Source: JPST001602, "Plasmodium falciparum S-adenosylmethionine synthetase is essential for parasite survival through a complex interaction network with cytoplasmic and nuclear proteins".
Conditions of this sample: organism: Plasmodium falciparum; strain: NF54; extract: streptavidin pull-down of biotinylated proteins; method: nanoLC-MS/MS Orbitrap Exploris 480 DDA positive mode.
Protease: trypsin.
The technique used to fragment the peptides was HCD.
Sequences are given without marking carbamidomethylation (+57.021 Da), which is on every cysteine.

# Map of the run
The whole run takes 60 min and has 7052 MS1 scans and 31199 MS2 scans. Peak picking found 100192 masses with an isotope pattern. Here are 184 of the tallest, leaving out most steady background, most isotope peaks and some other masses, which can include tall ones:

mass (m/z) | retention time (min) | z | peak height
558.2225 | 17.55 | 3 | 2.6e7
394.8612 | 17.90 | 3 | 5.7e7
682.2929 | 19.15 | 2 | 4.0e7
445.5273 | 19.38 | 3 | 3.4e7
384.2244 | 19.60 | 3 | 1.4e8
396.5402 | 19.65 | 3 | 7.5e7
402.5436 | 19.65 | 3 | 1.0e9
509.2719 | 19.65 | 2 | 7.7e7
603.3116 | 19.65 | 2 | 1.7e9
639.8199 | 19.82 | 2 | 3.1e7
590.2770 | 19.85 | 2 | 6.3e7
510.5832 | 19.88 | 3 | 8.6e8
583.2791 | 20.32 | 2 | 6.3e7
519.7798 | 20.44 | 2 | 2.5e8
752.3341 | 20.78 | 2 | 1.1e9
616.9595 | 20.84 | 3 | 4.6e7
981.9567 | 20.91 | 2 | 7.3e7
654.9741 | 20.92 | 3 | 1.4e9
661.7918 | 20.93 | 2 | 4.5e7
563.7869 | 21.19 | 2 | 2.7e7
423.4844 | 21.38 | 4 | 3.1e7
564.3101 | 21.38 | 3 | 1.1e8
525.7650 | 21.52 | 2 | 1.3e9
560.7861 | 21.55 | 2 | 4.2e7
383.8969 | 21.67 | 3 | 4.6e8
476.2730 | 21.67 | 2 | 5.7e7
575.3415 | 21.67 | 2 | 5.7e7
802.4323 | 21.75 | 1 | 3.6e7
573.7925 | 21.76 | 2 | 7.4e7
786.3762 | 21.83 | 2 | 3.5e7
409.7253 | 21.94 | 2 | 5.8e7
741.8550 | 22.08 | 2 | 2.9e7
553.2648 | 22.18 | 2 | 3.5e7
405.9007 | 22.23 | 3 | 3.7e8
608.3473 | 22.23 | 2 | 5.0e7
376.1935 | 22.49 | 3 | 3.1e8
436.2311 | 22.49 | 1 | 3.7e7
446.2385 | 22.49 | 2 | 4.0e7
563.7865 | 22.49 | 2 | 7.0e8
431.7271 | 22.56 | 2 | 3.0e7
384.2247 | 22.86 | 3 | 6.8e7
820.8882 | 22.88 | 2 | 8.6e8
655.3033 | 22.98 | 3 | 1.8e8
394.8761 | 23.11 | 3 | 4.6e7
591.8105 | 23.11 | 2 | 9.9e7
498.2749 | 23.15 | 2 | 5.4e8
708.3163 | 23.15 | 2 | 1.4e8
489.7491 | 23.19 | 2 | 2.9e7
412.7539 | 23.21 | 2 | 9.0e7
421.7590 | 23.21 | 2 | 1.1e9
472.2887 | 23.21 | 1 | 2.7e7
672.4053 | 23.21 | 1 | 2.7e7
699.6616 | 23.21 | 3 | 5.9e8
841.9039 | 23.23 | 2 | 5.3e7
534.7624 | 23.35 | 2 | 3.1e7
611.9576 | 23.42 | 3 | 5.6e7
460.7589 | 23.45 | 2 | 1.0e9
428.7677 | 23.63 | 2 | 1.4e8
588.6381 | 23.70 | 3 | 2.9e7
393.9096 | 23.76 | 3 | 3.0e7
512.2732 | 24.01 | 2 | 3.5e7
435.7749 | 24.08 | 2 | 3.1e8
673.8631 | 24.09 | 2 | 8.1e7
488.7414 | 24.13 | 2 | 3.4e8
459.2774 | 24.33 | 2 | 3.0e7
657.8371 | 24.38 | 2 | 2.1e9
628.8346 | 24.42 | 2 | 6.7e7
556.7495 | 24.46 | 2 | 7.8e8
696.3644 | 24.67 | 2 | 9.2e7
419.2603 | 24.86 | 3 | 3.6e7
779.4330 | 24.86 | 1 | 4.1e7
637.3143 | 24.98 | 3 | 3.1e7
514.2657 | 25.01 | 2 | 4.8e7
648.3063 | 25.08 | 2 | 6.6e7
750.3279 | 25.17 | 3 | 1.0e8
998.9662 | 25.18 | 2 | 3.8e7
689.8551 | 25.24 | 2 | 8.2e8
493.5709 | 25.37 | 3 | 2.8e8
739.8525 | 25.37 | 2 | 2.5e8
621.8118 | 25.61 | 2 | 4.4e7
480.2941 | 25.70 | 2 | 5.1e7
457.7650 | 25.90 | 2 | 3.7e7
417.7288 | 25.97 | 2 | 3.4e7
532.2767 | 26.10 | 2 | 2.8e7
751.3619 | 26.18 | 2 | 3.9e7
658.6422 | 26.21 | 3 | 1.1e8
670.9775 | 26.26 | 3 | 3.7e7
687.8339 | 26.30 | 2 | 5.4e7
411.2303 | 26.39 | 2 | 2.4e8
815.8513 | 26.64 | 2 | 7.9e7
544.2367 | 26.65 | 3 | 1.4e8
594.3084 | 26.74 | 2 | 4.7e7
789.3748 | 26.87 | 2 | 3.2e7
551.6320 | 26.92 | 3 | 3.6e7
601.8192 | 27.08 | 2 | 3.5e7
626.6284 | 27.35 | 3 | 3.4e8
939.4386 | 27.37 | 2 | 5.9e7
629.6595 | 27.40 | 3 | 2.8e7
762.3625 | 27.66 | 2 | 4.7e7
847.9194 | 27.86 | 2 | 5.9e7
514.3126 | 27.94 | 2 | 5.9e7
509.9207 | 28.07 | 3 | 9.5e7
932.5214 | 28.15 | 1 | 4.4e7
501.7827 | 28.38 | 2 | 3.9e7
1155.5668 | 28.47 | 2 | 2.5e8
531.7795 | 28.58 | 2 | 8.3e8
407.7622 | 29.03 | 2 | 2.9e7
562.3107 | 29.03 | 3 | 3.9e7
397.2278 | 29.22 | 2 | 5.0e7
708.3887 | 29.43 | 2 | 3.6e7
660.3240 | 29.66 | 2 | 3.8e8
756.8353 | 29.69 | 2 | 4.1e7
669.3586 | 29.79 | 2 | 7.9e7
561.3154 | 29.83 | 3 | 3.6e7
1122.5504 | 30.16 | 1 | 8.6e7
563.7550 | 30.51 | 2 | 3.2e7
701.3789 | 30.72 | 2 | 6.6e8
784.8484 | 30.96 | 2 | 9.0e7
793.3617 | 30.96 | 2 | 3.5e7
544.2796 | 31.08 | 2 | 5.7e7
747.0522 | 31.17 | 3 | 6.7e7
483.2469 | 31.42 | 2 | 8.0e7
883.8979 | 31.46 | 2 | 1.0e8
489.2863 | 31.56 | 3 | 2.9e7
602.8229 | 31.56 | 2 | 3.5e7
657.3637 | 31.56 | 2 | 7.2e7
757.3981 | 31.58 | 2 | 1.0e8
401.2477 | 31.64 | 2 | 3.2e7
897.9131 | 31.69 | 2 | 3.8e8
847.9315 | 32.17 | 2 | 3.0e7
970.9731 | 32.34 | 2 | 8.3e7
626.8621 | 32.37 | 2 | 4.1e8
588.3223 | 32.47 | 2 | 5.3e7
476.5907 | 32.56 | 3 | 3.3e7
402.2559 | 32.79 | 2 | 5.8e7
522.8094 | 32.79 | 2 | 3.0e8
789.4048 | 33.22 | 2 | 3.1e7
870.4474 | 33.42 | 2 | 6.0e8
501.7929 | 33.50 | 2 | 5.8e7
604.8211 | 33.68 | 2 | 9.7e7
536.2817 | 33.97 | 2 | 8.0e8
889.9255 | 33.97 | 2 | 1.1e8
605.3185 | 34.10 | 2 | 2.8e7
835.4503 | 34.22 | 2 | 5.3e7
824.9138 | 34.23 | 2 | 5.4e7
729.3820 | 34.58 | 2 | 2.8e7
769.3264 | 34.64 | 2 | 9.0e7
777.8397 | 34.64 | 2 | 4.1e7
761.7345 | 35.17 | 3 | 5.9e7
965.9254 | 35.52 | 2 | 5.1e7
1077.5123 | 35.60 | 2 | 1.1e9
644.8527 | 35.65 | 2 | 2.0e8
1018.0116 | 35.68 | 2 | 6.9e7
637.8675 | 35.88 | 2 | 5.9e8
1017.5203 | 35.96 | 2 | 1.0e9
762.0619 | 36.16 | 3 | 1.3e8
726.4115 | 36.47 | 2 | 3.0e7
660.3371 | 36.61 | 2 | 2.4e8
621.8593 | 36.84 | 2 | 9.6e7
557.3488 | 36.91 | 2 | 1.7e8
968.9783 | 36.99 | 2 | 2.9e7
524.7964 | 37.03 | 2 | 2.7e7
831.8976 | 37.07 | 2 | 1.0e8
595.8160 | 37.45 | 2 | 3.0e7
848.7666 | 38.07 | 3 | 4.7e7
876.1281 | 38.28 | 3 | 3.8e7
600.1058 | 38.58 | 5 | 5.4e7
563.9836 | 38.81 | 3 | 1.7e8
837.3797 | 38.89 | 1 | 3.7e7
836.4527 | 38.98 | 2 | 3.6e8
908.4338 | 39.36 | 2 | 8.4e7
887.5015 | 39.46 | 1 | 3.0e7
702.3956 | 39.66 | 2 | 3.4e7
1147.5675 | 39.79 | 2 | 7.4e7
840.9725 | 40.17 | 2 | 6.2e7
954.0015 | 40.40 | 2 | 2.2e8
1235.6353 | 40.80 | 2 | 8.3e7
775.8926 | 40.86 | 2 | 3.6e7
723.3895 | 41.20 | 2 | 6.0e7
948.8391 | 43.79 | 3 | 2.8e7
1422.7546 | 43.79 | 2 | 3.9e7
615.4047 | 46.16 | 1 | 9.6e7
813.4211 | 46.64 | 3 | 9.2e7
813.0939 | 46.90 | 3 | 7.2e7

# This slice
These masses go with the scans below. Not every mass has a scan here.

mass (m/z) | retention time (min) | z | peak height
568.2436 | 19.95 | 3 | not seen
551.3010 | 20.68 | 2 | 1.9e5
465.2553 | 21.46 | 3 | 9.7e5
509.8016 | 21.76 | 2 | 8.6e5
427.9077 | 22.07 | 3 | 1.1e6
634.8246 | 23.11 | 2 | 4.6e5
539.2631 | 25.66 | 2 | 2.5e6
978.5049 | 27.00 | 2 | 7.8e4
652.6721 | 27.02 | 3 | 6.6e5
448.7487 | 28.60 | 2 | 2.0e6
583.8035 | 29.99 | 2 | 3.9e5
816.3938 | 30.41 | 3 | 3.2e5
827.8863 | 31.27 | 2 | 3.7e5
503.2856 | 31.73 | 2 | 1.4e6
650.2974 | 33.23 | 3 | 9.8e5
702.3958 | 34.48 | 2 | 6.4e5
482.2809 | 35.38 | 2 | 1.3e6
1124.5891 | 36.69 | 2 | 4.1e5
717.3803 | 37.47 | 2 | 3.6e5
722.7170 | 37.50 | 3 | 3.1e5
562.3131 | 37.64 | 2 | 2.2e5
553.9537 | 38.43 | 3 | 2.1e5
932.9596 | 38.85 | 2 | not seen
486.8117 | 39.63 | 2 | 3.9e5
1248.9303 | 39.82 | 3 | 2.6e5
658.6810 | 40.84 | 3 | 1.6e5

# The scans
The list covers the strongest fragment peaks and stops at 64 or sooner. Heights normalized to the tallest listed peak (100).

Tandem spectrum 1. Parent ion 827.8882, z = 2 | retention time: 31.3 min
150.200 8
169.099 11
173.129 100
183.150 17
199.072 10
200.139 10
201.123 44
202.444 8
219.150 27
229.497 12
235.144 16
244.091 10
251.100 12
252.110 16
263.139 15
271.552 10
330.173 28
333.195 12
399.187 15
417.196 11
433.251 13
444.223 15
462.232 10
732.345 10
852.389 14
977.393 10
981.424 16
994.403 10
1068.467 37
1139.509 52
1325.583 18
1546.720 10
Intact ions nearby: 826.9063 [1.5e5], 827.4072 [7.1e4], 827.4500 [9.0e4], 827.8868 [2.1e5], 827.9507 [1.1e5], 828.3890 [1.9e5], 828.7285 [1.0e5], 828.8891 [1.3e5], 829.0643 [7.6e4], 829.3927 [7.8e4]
Peak labels: 173.129 a(2), 201.123 b(2), 244.091 EN internal, 333.195 y(2), 399.187 b(4)-H2O, 417.196 b(4), 444.223 y(3)-H2O, 462.232 y(3), 852.389 y(6), 981.424 y(7), 1068.467 y(8), 1139.509 y(9), 1325.583 y(11)
Likeliest peptide: SIESVASENFEEWK
Estimated probability: 99%
Other possibilities: none

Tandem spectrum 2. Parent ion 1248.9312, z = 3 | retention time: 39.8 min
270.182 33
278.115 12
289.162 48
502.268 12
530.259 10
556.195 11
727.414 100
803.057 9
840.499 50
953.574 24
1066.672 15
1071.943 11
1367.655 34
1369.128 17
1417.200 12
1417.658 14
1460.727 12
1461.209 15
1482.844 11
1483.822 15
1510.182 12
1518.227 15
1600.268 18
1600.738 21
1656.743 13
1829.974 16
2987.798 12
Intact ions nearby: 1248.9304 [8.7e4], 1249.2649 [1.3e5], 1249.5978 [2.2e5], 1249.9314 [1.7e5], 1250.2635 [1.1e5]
Peak labels: 270.182 b(3), 278.115 YN internal, 289.162 y(2), 530.259 b(5)-NH3, 727.414 y(6), 840.499 y(7), 953.574 y(8), 1066.672 y(9), 1367.655 y(25)++, 1417.200 y(26)++, 1460.727 y(27)++, 1482.844 y(14), 1518.227 y(28)++, 1656.743 y(30)++
Likeliest peptide: GVLYNYDSVGSYCEATHSCVGSGSQLILPILDNR
Estimated probability: 90%
Other possibilities: none

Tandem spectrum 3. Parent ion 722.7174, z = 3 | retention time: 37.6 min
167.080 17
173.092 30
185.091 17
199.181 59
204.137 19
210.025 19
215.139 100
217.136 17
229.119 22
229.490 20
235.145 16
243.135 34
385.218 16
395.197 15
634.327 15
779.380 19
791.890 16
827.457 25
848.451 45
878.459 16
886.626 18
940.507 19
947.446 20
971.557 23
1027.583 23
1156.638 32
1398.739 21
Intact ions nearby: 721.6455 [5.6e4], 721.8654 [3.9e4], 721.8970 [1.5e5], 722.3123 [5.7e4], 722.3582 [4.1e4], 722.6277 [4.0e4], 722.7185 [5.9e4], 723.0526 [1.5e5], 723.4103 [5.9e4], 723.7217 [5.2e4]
Peak labels: 167.080 PS-H2O internal, 185.091 PS internal, 215.139 a(2), 229.119 LD internal, 243.135 b(2), 385.218 y(3), 634.327 y(11)-NH3++, 827.457 y(7), 848.451 y(15)++, 1027.583 y(9), 1156.638 y(10), 1398.739 y(12)
Likeliest peptide: EILDPSINQESISELLTHK
Estimated probability: 90%
Other possibilities: none

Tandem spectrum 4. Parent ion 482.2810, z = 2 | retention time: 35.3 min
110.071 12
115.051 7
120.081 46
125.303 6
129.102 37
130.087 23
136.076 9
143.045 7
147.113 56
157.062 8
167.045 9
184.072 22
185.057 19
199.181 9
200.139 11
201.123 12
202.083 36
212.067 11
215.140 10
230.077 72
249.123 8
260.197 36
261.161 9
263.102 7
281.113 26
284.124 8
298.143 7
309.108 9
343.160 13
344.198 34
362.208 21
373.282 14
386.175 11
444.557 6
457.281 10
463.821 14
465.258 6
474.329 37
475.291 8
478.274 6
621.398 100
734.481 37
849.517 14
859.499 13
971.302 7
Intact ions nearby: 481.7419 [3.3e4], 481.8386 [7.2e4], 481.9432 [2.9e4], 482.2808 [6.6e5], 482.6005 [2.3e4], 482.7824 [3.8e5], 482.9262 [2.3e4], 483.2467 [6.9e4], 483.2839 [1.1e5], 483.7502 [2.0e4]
Peak labels: 120.081 imm(F), 129.102 y(1)-H2O, 130.087 y(1)-NH3, 147.113 y(1), 202.083 a(2), 212.067 b(2)-H2O, 215.140 TL internal, 230.077 b(2), 249.123 FT internal, 260.197 y(2), 261.161 IF internal, 343.160 b(3), 344.198 IFT-H2O internal, 362.208 IFT internal, 373.282 y(3), 474.329 y(4), 475.291 IFTL internal, 621.398 y(5), 734.481 y(6), 849.517 y(7)
Likeliest peptide: NDIFTLIK
Estimated probability: 99%
Other possibilities: none

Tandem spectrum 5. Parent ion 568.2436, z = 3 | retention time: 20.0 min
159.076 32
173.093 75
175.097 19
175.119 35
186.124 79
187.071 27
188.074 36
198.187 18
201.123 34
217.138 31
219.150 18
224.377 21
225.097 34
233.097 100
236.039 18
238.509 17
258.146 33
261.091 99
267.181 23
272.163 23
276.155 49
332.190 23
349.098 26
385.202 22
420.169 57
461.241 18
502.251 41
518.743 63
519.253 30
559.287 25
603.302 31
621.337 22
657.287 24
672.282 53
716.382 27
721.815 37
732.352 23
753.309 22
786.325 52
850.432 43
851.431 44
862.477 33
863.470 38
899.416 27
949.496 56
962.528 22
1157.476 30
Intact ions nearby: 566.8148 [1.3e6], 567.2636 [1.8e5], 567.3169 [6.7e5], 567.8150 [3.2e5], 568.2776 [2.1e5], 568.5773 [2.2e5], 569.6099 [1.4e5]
Peak labels: 233.097 a(2), 258.146 y(2)-H2O, 261.091 b(2), 276.155 y(2), 657.287 y(5), 672.282 y(11)++, 721.815 y(12)++, 786.325 y(6), 899.416 y(7), 1157.476 y(9)
Likeliest peptide: MEVGEEEIEHDEEK
Estimated probability: 99%
Other possibilities: none

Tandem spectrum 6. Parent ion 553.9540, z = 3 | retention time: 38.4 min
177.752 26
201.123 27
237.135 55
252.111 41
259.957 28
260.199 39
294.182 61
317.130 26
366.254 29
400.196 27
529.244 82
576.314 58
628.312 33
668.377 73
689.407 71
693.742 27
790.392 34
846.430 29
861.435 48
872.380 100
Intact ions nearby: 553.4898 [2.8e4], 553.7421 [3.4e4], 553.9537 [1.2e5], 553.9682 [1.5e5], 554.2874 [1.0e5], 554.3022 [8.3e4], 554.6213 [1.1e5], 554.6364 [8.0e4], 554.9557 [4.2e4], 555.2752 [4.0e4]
Peak labels: 237.135 b(2), 260.199 y(2), 317.130 MNA internal, 400.196 b(3), 529.244 b(4), 576.314 y(5), 628.312 b(5), 689.407 y(6), 872.380 b(7)
Likeliest peptide: VHYEVEDVIMNALK
Estimated probability: 99%
Other possibilities: none

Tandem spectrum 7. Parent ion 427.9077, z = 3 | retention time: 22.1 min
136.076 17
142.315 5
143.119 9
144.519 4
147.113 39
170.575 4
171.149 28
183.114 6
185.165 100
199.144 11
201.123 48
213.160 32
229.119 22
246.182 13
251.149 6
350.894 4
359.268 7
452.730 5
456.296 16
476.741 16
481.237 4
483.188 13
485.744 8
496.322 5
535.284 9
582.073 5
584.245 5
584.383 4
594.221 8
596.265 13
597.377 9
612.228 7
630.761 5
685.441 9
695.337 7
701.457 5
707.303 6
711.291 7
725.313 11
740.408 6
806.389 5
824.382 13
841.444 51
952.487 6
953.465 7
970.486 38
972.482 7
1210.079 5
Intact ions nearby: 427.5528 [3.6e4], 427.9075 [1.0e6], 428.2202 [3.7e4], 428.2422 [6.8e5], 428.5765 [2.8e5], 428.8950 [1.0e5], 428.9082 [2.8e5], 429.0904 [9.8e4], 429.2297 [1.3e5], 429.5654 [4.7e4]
Peak labels: 147.113 y(1), 171.149 VV-CO internal, 185.165 a(2), 199.144 VV internal, 201.123 VE-CO internal, 213.160 b(2), 229.119 VE internal, 246.182 y(2), 251.149 HI internal, 359.268 y(3), 476.741 y(8)-H2O++, 483.188 DETH internal, 485.744 y(8)++, 496.322 y(4), 535.284 y(9)++, 597.377 y(5), 841.444 y(7), 952.487 y(8)-H2O, 953.465 y(8)-NH3, 970.486 y(8)
Likeliest peptide: IVVEDETHIVK
Estimated probability: 99%
Other possibilities: none

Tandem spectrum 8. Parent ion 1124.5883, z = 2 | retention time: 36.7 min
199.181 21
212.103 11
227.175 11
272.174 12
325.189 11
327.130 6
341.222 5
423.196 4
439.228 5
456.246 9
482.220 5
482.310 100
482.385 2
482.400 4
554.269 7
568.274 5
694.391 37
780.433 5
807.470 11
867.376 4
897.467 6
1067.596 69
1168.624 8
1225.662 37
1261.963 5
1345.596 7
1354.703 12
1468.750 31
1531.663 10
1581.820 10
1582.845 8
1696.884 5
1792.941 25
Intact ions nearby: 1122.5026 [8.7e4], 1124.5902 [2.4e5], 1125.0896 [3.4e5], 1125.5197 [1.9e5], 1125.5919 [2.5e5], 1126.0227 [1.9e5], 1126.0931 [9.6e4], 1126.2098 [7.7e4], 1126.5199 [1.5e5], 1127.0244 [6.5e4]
Peak labels: 199.181 a(2), 212.103 PN internal, 227.175 b(2), 272.174 y(2), 325.189 PNL internal, 327.130 NDP internal, 341.222 b(3), 439.228 PNLN internal, 456.246 b(4), 482.310 y(4), 568.274 PNLNE internal, 694.391 y(6), 780.433 b(7), 807.470 y(7), 1067.596 y(9), 1168.624 y(10), 1225.662 y(11), 1354.703 y(12), 1468.750 y(13), 1581.820 y(14), 1792.941 y(16)
Likeliest peptide: LINDPNLNEGTPYLPDPLPR
Estimated probability: 99%
Other possibilities: none

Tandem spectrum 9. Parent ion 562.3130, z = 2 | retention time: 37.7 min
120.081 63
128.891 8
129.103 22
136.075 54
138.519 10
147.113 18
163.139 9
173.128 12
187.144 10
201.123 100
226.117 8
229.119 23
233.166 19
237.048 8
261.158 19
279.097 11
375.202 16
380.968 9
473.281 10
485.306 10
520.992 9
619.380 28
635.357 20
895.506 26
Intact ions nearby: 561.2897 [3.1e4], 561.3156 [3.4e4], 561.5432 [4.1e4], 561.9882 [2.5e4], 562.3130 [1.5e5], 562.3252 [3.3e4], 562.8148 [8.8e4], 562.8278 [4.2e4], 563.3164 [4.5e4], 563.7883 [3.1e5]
Peak labels: 120.081 imm(F), 129.103 y(1)-H2O, 147.113 y(1), 201.123 a(2), 229.119 b(2), 261.158 y(2), 375.202 FIN internal, 635.357 y(5), 895.506 y(7)
Likeliest peptide: DIFINFINK
Estimated probability: 98%
Other possibilities: none

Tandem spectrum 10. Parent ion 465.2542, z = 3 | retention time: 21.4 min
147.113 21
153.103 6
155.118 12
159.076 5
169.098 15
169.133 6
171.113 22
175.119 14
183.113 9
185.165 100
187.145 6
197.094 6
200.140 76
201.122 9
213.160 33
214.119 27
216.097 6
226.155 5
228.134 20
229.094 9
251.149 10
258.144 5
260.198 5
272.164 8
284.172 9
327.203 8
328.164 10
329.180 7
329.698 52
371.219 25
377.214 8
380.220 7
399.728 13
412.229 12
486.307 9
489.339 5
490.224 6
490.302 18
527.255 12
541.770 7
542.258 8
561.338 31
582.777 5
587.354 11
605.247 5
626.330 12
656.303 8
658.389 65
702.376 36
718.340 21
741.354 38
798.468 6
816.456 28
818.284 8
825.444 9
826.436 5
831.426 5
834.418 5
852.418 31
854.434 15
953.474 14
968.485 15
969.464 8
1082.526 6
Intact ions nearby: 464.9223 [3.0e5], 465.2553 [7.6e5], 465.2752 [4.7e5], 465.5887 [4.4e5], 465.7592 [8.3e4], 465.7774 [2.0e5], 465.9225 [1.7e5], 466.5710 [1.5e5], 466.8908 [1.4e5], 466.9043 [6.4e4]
Peak labels: 147.113 y(1), 185.165 a(2), 213.160 b(2), 258.144 y(2)-NH3, 327.203 LVN internal, 328.164 VNN internal, 412.229 y(3), 527.255 y(4), 541.770 y(9)++, 582.777 y(10)-NH3++, 626.330 y(5), 741.354 y(6), 854.434 y(7), 968.485 y(8), 1082.526 y(9)
Likeliest peptide: VLVNNIDVDHQK
Estimated probability: 99%
Other possibilities: none
Probably co-isolated: IGTPALTTR, charge 2, m/z 465.28; its peaks: 171.113 b(2), 175.119 y(1), 377.214 y(3), 490.302 y(4), 561.338 y(5), 658.389 y(6), 816.456 y(8)

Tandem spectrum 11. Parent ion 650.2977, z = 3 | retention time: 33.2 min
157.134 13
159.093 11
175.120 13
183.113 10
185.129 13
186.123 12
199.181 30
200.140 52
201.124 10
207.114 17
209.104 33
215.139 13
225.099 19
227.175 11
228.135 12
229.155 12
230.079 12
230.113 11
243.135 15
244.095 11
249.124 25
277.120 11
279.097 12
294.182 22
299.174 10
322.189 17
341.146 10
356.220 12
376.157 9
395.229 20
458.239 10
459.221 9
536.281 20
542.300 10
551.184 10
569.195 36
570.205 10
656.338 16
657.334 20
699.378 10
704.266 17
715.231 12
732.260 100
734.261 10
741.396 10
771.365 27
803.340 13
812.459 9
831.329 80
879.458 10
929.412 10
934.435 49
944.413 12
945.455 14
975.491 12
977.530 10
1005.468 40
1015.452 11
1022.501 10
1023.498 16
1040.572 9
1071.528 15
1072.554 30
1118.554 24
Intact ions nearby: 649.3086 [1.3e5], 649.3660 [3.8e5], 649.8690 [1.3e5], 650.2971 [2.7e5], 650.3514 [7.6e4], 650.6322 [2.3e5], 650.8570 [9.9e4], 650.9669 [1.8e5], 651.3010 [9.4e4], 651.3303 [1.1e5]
Peak labels: 157.134 LA-CO internal, 185.129 LA internal, 225.099 b(2), 230.079 ND internal, 249.124 FT internal, 279.097 DY internal, 294.182 y(2), 395.229 y(3), 542.300 y(4), 551.184 b(5)-H2O, 569.195 b(5), 656.338 y(5), 704.266 a(6), 715.231 b(6)-NH3, 732.260 b(6), 771.365 y(6), 831.329 b(7), 934.435 y(7), 944.413 b(8), 1005.468 y(8), 1015.452 b(9), 1118.554 y(9)
Likeliest peptide: SHNDDYVLAYDNFTFK
Estimated probability: 99%
Other possibilities: none

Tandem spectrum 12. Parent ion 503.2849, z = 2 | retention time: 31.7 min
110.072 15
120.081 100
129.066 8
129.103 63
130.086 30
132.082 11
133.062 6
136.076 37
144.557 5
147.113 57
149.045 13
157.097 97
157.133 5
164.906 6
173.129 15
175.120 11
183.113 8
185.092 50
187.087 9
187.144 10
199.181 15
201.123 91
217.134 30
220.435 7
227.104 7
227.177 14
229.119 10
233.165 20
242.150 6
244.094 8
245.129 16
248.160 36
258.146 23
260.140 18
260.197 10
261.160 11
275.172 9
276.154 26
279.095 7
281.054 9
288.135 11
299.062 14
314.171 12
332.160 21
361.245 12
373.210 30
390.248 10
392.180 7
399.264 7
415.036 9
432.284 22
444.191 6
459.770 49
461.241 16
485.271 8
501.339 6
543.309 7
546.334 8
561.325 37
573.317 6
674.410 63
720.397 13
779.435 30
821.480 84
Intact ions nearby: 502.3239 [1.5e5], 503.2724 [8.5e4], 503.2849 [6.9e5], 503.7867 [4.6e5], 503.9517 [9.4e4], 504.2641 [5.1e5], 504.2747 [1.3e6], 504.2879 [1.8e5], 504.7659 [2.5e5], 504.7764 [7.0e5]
Peak labels: 120.081 imm(F), 129.103 y(1)-H2O, 130.086 y(1)-NH3, 147.113 y(1), 157.097 a(2), 185.092 b(2), 217.134 PF-CO internal, 233.165 FL-CO internal, 245.129 PF internal, 248.160 y(2), 261.160 FL internal, 314.171 LEA internal, 332.160 b(3), 361.245 y(3), 432.284 y(4), 459.770 y(8)++, 461.241 FLEA internal, 543.309 y(5)-H2O, 561.325 y(5), 674.410 y(6), 821.480 y(7)
Likeliest peptide: SPFLEALTK
Estimated probability: 99%
Other possibilities: none

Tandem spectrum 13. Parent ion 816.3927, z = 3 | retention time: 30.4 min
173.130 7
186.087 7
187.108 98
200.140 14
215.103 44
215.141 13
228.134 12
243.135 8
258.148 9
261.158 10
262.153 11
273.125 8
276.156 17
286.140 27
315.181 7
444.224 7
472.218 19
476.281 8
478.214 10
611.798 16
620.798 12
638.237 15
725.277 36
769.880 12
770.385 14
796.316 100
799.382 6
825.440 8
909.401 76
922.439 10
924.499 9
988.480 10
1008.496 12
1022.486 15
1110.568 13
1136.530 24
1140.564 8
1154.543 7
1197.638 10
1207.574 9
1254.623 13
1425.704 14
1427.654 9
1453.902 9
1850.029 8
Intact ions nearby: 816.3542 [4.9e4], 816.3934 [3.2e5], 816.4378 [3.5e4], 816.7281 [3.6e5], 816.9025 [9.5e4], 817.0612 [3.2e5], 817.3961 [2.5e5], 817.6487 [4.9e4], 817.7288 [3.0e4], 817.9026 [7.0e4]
Peak labels: 186.087 AN internal, 187.108 a(2), 200.140 NL-CO internal, 215.103 b(2), 228.134 NL internal, 258.148 a(3), 276.156 y(2), 286.140 b(3), 315.181 WK internal, 444.224 a(4), 472.218 b(4), 478.214 y(4), 611.798 b(11)-H2O++, 620.798 b(11)++, 638.237 y(5), 725.277 y(6), 769.880 b(14)++, 770.385 b(14)++ 13C, 796.316 y(7), 909.401 y(8), 924.499 b(8), 988.480 y(18)++, 1022.486 y(9), 1136.530 y(10), 1207.574 y(11)
Likeliest peptide: DVAWKPNLDNSANIIASCSDEK
Estimated probability: 99%
Other possibilities: none

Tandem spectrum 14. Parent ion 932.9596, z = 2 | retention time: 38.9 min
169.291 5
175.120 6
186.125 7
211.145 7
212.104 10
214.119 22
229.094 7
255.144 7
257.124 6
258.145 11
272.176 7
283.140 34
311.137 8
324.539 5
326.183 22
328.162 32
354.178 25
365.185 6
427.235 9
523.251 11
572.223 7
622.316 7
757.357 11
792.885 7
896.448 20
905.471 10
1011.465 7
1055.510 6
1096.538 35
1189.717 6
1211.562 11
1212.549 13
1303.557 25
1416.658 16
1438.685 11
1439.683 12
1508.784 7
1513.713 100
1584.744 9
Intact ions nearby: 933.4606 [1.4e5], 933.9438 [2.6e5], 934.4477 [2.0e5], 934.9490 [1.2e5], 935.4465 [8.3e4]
Peak labels: 186.125 a(2), 214.119 b(2), 311.137 b(3)-NH3, 328.162 b(3), 427.235 b(4), 523.251 y(4), 622.316 y(5), 1096.538 y(9), 1211.562 y(10), 1438.685 y(12), 1439.683 y(12) 13C
Likeliest peptide: VNNVNLDPFTEVFNDK
Estimated probability: 90%
Other possibilities: none

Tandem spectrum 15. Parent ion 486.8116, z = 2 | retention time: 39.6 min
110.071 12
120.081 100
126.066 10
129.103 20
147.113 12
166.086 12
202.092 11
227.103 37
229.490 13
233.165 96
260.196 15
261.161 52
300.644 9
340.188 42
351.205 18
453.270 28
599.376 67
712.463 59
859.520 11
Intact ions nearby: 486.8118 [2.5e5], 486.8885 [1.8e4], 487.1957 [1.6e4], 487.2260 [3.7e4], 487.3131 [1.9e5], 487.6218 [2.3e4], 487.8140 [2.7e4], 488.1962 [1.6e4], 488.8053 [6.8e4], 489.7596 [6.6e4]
Peak labels: 120.081 imm(F), 129.103 y(1)-H2O, 147.113 y(1), 227.103 PE internal, 233.165 a(2), 260.196 y(2), 261.161 b(2), 340.188 LPE internal, 453.270 LPEI internal, 599.376 y(5), 712.463 y(6), 859.520 y(7)
Likeliest peptide: LFLPEILK
Estimated probability: 99%
Other possibilities: none

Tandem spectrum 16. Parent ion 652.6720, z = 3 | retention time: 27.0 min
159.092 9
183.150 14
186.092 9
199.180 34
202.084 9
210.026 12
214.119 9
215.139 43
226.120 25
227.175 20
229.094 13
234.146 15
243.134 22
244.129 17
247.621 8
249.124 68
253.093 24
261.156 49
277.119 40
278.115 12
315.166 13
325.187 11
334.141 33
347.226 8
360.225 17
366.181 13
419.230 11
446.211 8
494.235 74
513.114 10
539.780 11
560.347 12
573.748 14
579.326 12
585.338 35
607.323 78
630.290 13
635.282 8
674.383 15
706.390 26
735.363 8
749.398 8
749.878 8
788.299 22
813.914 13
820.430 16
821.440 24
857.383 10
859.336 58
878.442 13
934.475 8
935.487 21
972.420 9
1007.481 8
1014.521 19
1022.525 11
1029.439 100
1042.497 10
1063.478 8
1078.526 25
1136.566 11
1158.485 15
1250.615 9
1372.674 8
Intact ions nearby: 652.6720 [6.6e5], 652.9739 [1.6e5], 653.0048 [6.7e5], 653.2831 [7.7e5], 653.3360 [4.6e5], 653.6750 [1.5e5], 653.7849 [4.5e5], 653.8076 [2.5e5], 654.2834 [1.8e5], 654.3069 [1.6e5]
Peak labels: 244.129 y(2)-NH3, 247.621 b(4)++, 253.093 b(2), 261.156 y(2), 315.166 NTV internal, 360.225 y(3), 366.181 b(3), 494.235 b(4), 560.347 y(5), 579.326 a(5), 607.323 b(5), 674.383 y(6), 706.390 b(6), 820.430 b(7), 821.440 y(7), 934.475 b(8), 935.487 y(8), 1022.525 y(9), 1136.566 y(10), 1250.615 y(11)
Likeliest peptide: HDLQIVNNSNFNTVVNK
Estimated probability: 99%
Other possibilities: none

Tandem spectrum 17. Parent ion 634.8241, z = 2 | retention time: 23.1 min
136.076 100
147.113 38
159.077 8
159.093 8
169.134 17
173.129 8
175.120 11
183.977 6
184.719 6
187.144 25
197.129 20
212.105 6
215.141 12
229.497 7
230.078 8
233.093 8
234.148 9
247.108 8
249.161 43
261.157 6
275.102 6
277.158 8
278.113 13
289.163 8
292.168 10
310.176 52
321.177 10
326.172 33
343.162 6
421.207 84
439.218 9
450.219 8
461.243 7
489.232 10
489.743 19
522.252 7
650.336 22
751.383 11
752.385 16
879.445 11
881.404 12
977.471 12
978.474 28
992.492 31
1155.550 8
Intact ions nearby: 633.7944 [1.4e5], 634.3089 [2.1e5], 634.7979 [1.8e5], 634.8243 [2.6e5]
Peak labels: 136.076 imm(Y), 147.113 y(1), 234.148 y(2), 249.161 a(2), 277.158 b(2), 321.177 y(3), 343.162 NDI internal, 450.219 y(4), 650.336 y(6), 992.492 y(9), 1155.550 y(10)
Likeliest peptide: IYNDISIESSK
Estimated probability: 99%
Other possibilities: none

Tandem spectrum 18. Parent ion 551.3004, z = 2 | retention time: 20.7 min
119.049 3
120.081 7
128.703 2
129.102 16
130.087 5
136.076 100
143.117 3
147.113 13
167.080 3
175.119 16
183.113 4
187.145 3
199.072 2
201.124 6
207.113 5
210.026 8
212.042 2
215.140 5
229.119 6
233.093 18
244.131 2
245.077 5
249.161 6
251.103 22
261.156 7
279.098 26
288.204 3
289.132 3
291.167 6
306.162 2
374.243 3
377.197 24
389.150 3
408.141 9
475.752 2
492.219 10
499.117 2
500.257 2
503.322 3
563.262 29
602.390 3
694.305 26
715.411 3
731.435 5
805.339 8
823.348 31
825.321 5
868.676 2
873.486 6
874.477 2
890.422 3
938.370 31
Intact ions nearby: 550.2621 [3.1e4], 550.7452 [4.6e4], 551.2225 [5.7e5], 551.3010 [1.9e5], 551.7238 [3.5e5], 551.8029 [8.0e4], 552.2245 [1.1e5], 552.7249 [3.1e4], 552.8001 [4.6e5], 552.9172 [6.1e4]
Peak labels: 129.102 y(1)-H2O, 130.087 y(1)-NH3, 147.113 y(1), 201.124 a(2), 229.119 b(2), 244.131 y(2)-NH3, 261.156 y(2), 374.243 y(3), 715.411 y(6), 873.486 y(8)
Likeliest peptide: LDGTNNLINK
Estimated probability: 90%
Other possibilities: none
Probably co-isolated: YDEMADAMR, charge 2, m/z 551.22; its peaks: 175.119 y(1), 279.098 b(2), 306.162 y(2), 377.197 y(3), 408.141 b(3), 563.262 y(5), 694.305 y(6), 823.348 y(7), 938.370 y(8)

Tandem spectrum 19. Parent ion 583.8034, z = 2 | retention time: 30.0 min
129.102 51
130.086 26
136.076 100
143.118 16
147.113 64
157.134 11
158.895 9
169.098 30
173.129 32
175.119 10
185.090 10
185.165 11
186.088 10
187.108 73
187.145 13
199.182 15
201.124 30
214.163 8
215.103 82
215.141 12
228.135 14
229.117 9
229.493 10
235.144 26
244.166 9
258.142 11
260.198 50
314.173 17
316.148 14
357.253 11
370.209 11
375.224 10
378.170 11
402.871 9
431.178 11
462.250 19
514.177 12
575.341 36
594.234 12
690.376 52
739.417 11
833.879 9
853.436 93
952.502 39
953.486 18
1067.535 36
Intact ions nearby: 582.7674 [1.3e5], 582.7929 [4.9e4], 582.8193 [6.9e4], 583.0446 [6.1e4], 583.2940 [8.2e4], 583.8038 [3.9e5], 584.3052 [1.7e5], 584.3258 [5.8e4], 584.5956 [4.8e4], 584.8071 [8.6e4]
Peak labels: 129.102 y(1)-H2O, 130.086 y(1)-NH3, 136.076 imm(Y), 147.113 y(1), 173.129 LS-CO internal, 187.108 a(2), 201.124 LS internal, 215.103 b(2), 229.117 DL internal, 260.198 y(2), 314.173 b(3), 375.224 y(3), 378.170 DVY internal, 431.178 DLSD internal, 462.250 y(4), 575.341 y(5), 690.376 y(6), 853.436 y(7), 952.502 y(8), 1067.535 y(9)
Likeliest peptide: VDVYDLSDIK
Estimated probability: 99%
Other possibilities: none

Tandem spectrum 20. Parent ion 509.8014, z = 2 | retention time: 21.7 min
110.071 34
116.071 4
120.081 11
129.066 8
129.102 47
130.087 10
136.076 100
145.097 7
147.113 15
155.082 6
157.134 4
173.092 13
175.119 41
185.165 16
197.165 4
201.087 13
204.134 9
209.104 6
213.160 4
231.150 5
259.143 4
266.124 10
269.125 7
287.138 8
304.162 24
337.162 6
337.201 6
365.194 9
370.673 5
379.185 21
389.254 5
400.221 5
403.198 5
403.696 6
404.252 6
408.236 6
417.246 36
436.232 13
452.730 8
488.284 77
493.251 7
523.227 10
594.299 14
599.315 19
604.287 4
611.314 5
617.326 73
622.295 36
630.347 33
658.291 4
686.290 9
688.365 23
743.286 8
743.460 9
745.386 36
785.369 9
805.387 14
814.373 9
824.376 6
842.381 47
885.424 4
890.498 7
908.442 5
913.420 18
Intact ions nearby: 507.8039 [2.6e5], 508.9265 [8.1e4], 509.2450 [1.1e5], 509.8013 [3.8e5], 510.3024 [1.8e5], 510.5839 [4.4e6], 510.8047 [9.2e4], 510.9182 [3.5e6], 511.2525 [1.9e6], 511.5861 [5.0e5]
Peak labels: 120.081 imm(F), 129.102 y(1)-H2O, 130.087 y(1)-NH3, 147.113 y(1), 204.134 y(2), 259.143 b(2)-NH3, 389.254 b(3), 404.252 y(4), 408.236 b(7)++, 630.347 y(6), 890.498 y(8)
Likeliest peptide: KFIPESIGK
Estimated probability: 90%
Other possibilities: none

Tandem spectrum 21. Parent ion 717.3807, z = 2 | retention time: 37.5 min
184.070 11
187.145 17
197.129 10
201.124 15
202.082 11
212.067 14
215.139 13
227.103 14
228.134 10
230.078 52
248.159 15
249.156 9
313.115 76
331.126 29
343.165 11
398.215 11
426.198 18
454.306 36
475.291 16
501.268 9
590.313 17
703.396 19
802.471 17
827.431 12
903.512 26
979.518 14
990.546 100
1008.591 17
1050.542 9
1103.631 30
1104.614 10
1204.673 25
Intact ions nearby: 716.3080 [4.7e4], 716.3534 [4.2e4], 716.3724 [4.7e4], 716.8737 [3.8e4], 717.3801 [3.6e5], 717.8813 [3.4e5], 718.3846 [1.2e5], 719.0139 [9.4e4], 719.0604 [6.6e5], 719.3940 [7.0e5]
Peak labels: 187.145 TI-CO internal, 197.129 TI-H2O internal, 201.124 IS internal, 202.082 a(2), 212.067 b(2)-H2O, 215.139 TI internal, 228.134 NL internal, 230.078 b(2), 248.159 y(2), 313.115 b(3)-H2O, 331.126 b(3), 426.198 b(4)-H2O, 475.291 y(4), 590.313 y(5), 703.396 y(6), 802.471 y(7), 827.431 b(8)-NH3, 903.512 y(8), 990.546 y(9), 1103.631 y(10), 1204.673 y(11)
Likeliest peptide: NDTISTVLDNLTK
Estimated probability: 99%
Other possibilities: none

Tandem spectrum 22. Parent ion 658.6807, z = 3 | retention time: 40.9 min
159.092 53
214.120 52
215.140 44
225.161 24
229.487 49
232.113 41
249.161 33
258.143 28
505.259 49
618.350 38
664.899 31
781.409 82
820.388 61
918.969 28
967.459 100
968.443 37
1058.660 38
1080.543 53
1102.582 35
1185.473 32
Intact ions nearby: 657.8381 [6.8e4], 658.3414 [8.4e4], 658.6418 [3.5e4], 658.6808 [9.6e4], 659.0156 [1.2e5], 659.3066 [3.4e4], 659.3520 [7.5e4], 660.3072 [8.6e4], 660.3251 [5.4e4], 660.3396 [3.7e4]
Peak labels: 215.140 IT internal, 258.143 y(2)-NH3, 618.350 y(5), 781.409 y(6), 820.388 b(8), 967.459 b(9), 1080.543 b(10)
Likeliest peptide: KGDIYGADFLLYITEQK
Estimated probability: 90%
Other possibilities: none

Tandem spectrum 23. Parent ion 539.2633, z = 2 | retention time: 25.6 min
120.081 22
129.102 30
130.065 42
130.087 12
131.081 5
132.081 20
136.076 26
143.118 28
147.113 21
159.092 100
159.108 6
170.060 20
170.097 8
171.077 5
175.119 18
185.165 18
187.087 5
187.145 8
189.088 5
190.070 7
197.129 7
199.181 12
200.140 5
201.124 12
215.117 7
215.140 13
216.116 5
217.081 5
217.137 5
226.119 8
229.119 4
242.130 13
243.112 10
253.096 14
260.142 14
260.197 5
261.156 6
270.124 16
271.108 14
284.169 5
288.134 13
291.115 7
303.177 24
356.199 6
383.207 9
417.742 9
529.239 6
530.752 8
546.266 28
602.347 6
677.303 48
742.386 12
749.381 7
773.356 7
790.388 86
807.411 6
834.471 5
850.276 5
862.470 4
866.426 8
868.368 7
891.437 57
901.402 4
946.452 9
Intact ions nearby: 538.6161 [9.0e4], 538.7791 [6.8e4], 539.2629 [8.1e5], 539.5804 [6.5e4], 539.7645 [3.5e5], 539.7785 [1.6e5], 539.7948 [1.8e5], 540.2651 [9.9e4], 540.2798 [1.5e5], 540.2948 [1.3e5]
Peak labels: 159.092 imm(W), 175.119 y(1), 187.145 TL-CO internal, 197.129 TL-H2O internal, 215.140 TL internal, 260.142 a(2), 270.124 b(2)-H2O, 288.134 b(2), 303.177 y(2), 383.207 b(3)-H2O, 529.239 y(4)-NH3, 530.752 prec-NH3++, 546.266 y(4), 677.303 y(5), 773.356 y(6)-NH3, 790.388 y(6), 891.437 y(7)
Likeliest peptide: WTLMNEQR
Estimated probability: 99%
Other possibilities: none

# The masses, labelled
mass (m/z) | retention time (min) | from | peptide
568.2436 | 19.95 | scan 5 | MEVGEEEIEHDEEK
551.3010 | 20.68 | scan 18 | LDGTNNLINK
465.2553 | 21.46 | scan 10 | VLVNNIDVDHQK
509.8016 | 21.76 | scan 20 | KFIPESIGK
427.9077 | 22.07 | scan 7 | IVVEDETHIVK
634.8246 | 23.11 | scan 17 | IYNDISIESSK
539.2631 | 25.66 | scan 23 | WTLMNEQR
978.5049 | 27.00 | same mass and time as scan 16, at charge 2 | HDLQIVNNSNFNTVVNK
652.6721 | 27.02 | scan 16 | HDLQIVNNSNFNTVVNK
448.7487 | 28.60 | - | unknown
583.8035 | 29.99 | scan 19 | VDVYDLSDIK
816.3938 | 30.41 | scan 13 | DVAWKPNLDNSANIIASCSDEK
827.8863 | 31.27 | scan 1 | SIESVASENFEEWK
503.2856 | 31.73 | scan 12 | SPFLEALTK
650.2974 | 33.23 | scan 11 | SHNDDYVLAYDNFTFK
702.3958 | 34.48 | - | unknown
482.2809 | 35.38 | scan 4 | NDIFTLIK
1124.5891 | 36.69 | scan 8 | LINDPNLNEGTPYLPDPLPR
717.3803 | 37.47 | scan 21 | NDTISTVLDNLTK
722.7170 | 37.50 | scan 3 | EILDPSINQESISELLTHK
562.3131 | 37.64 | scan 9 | DIFINFINK
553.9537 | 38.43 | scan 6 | VHYEVEDVIMNALK
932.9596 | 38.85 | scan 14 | VNNVNLDPFTEVFNDK
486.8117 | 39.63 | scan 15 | LFLPEILK
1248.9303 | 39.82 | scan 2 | GVLYNYDSVGSYCEATHSCVGSGSQLILPILDNR
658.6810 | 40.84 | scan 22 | KGDIYGADFLLYITEQK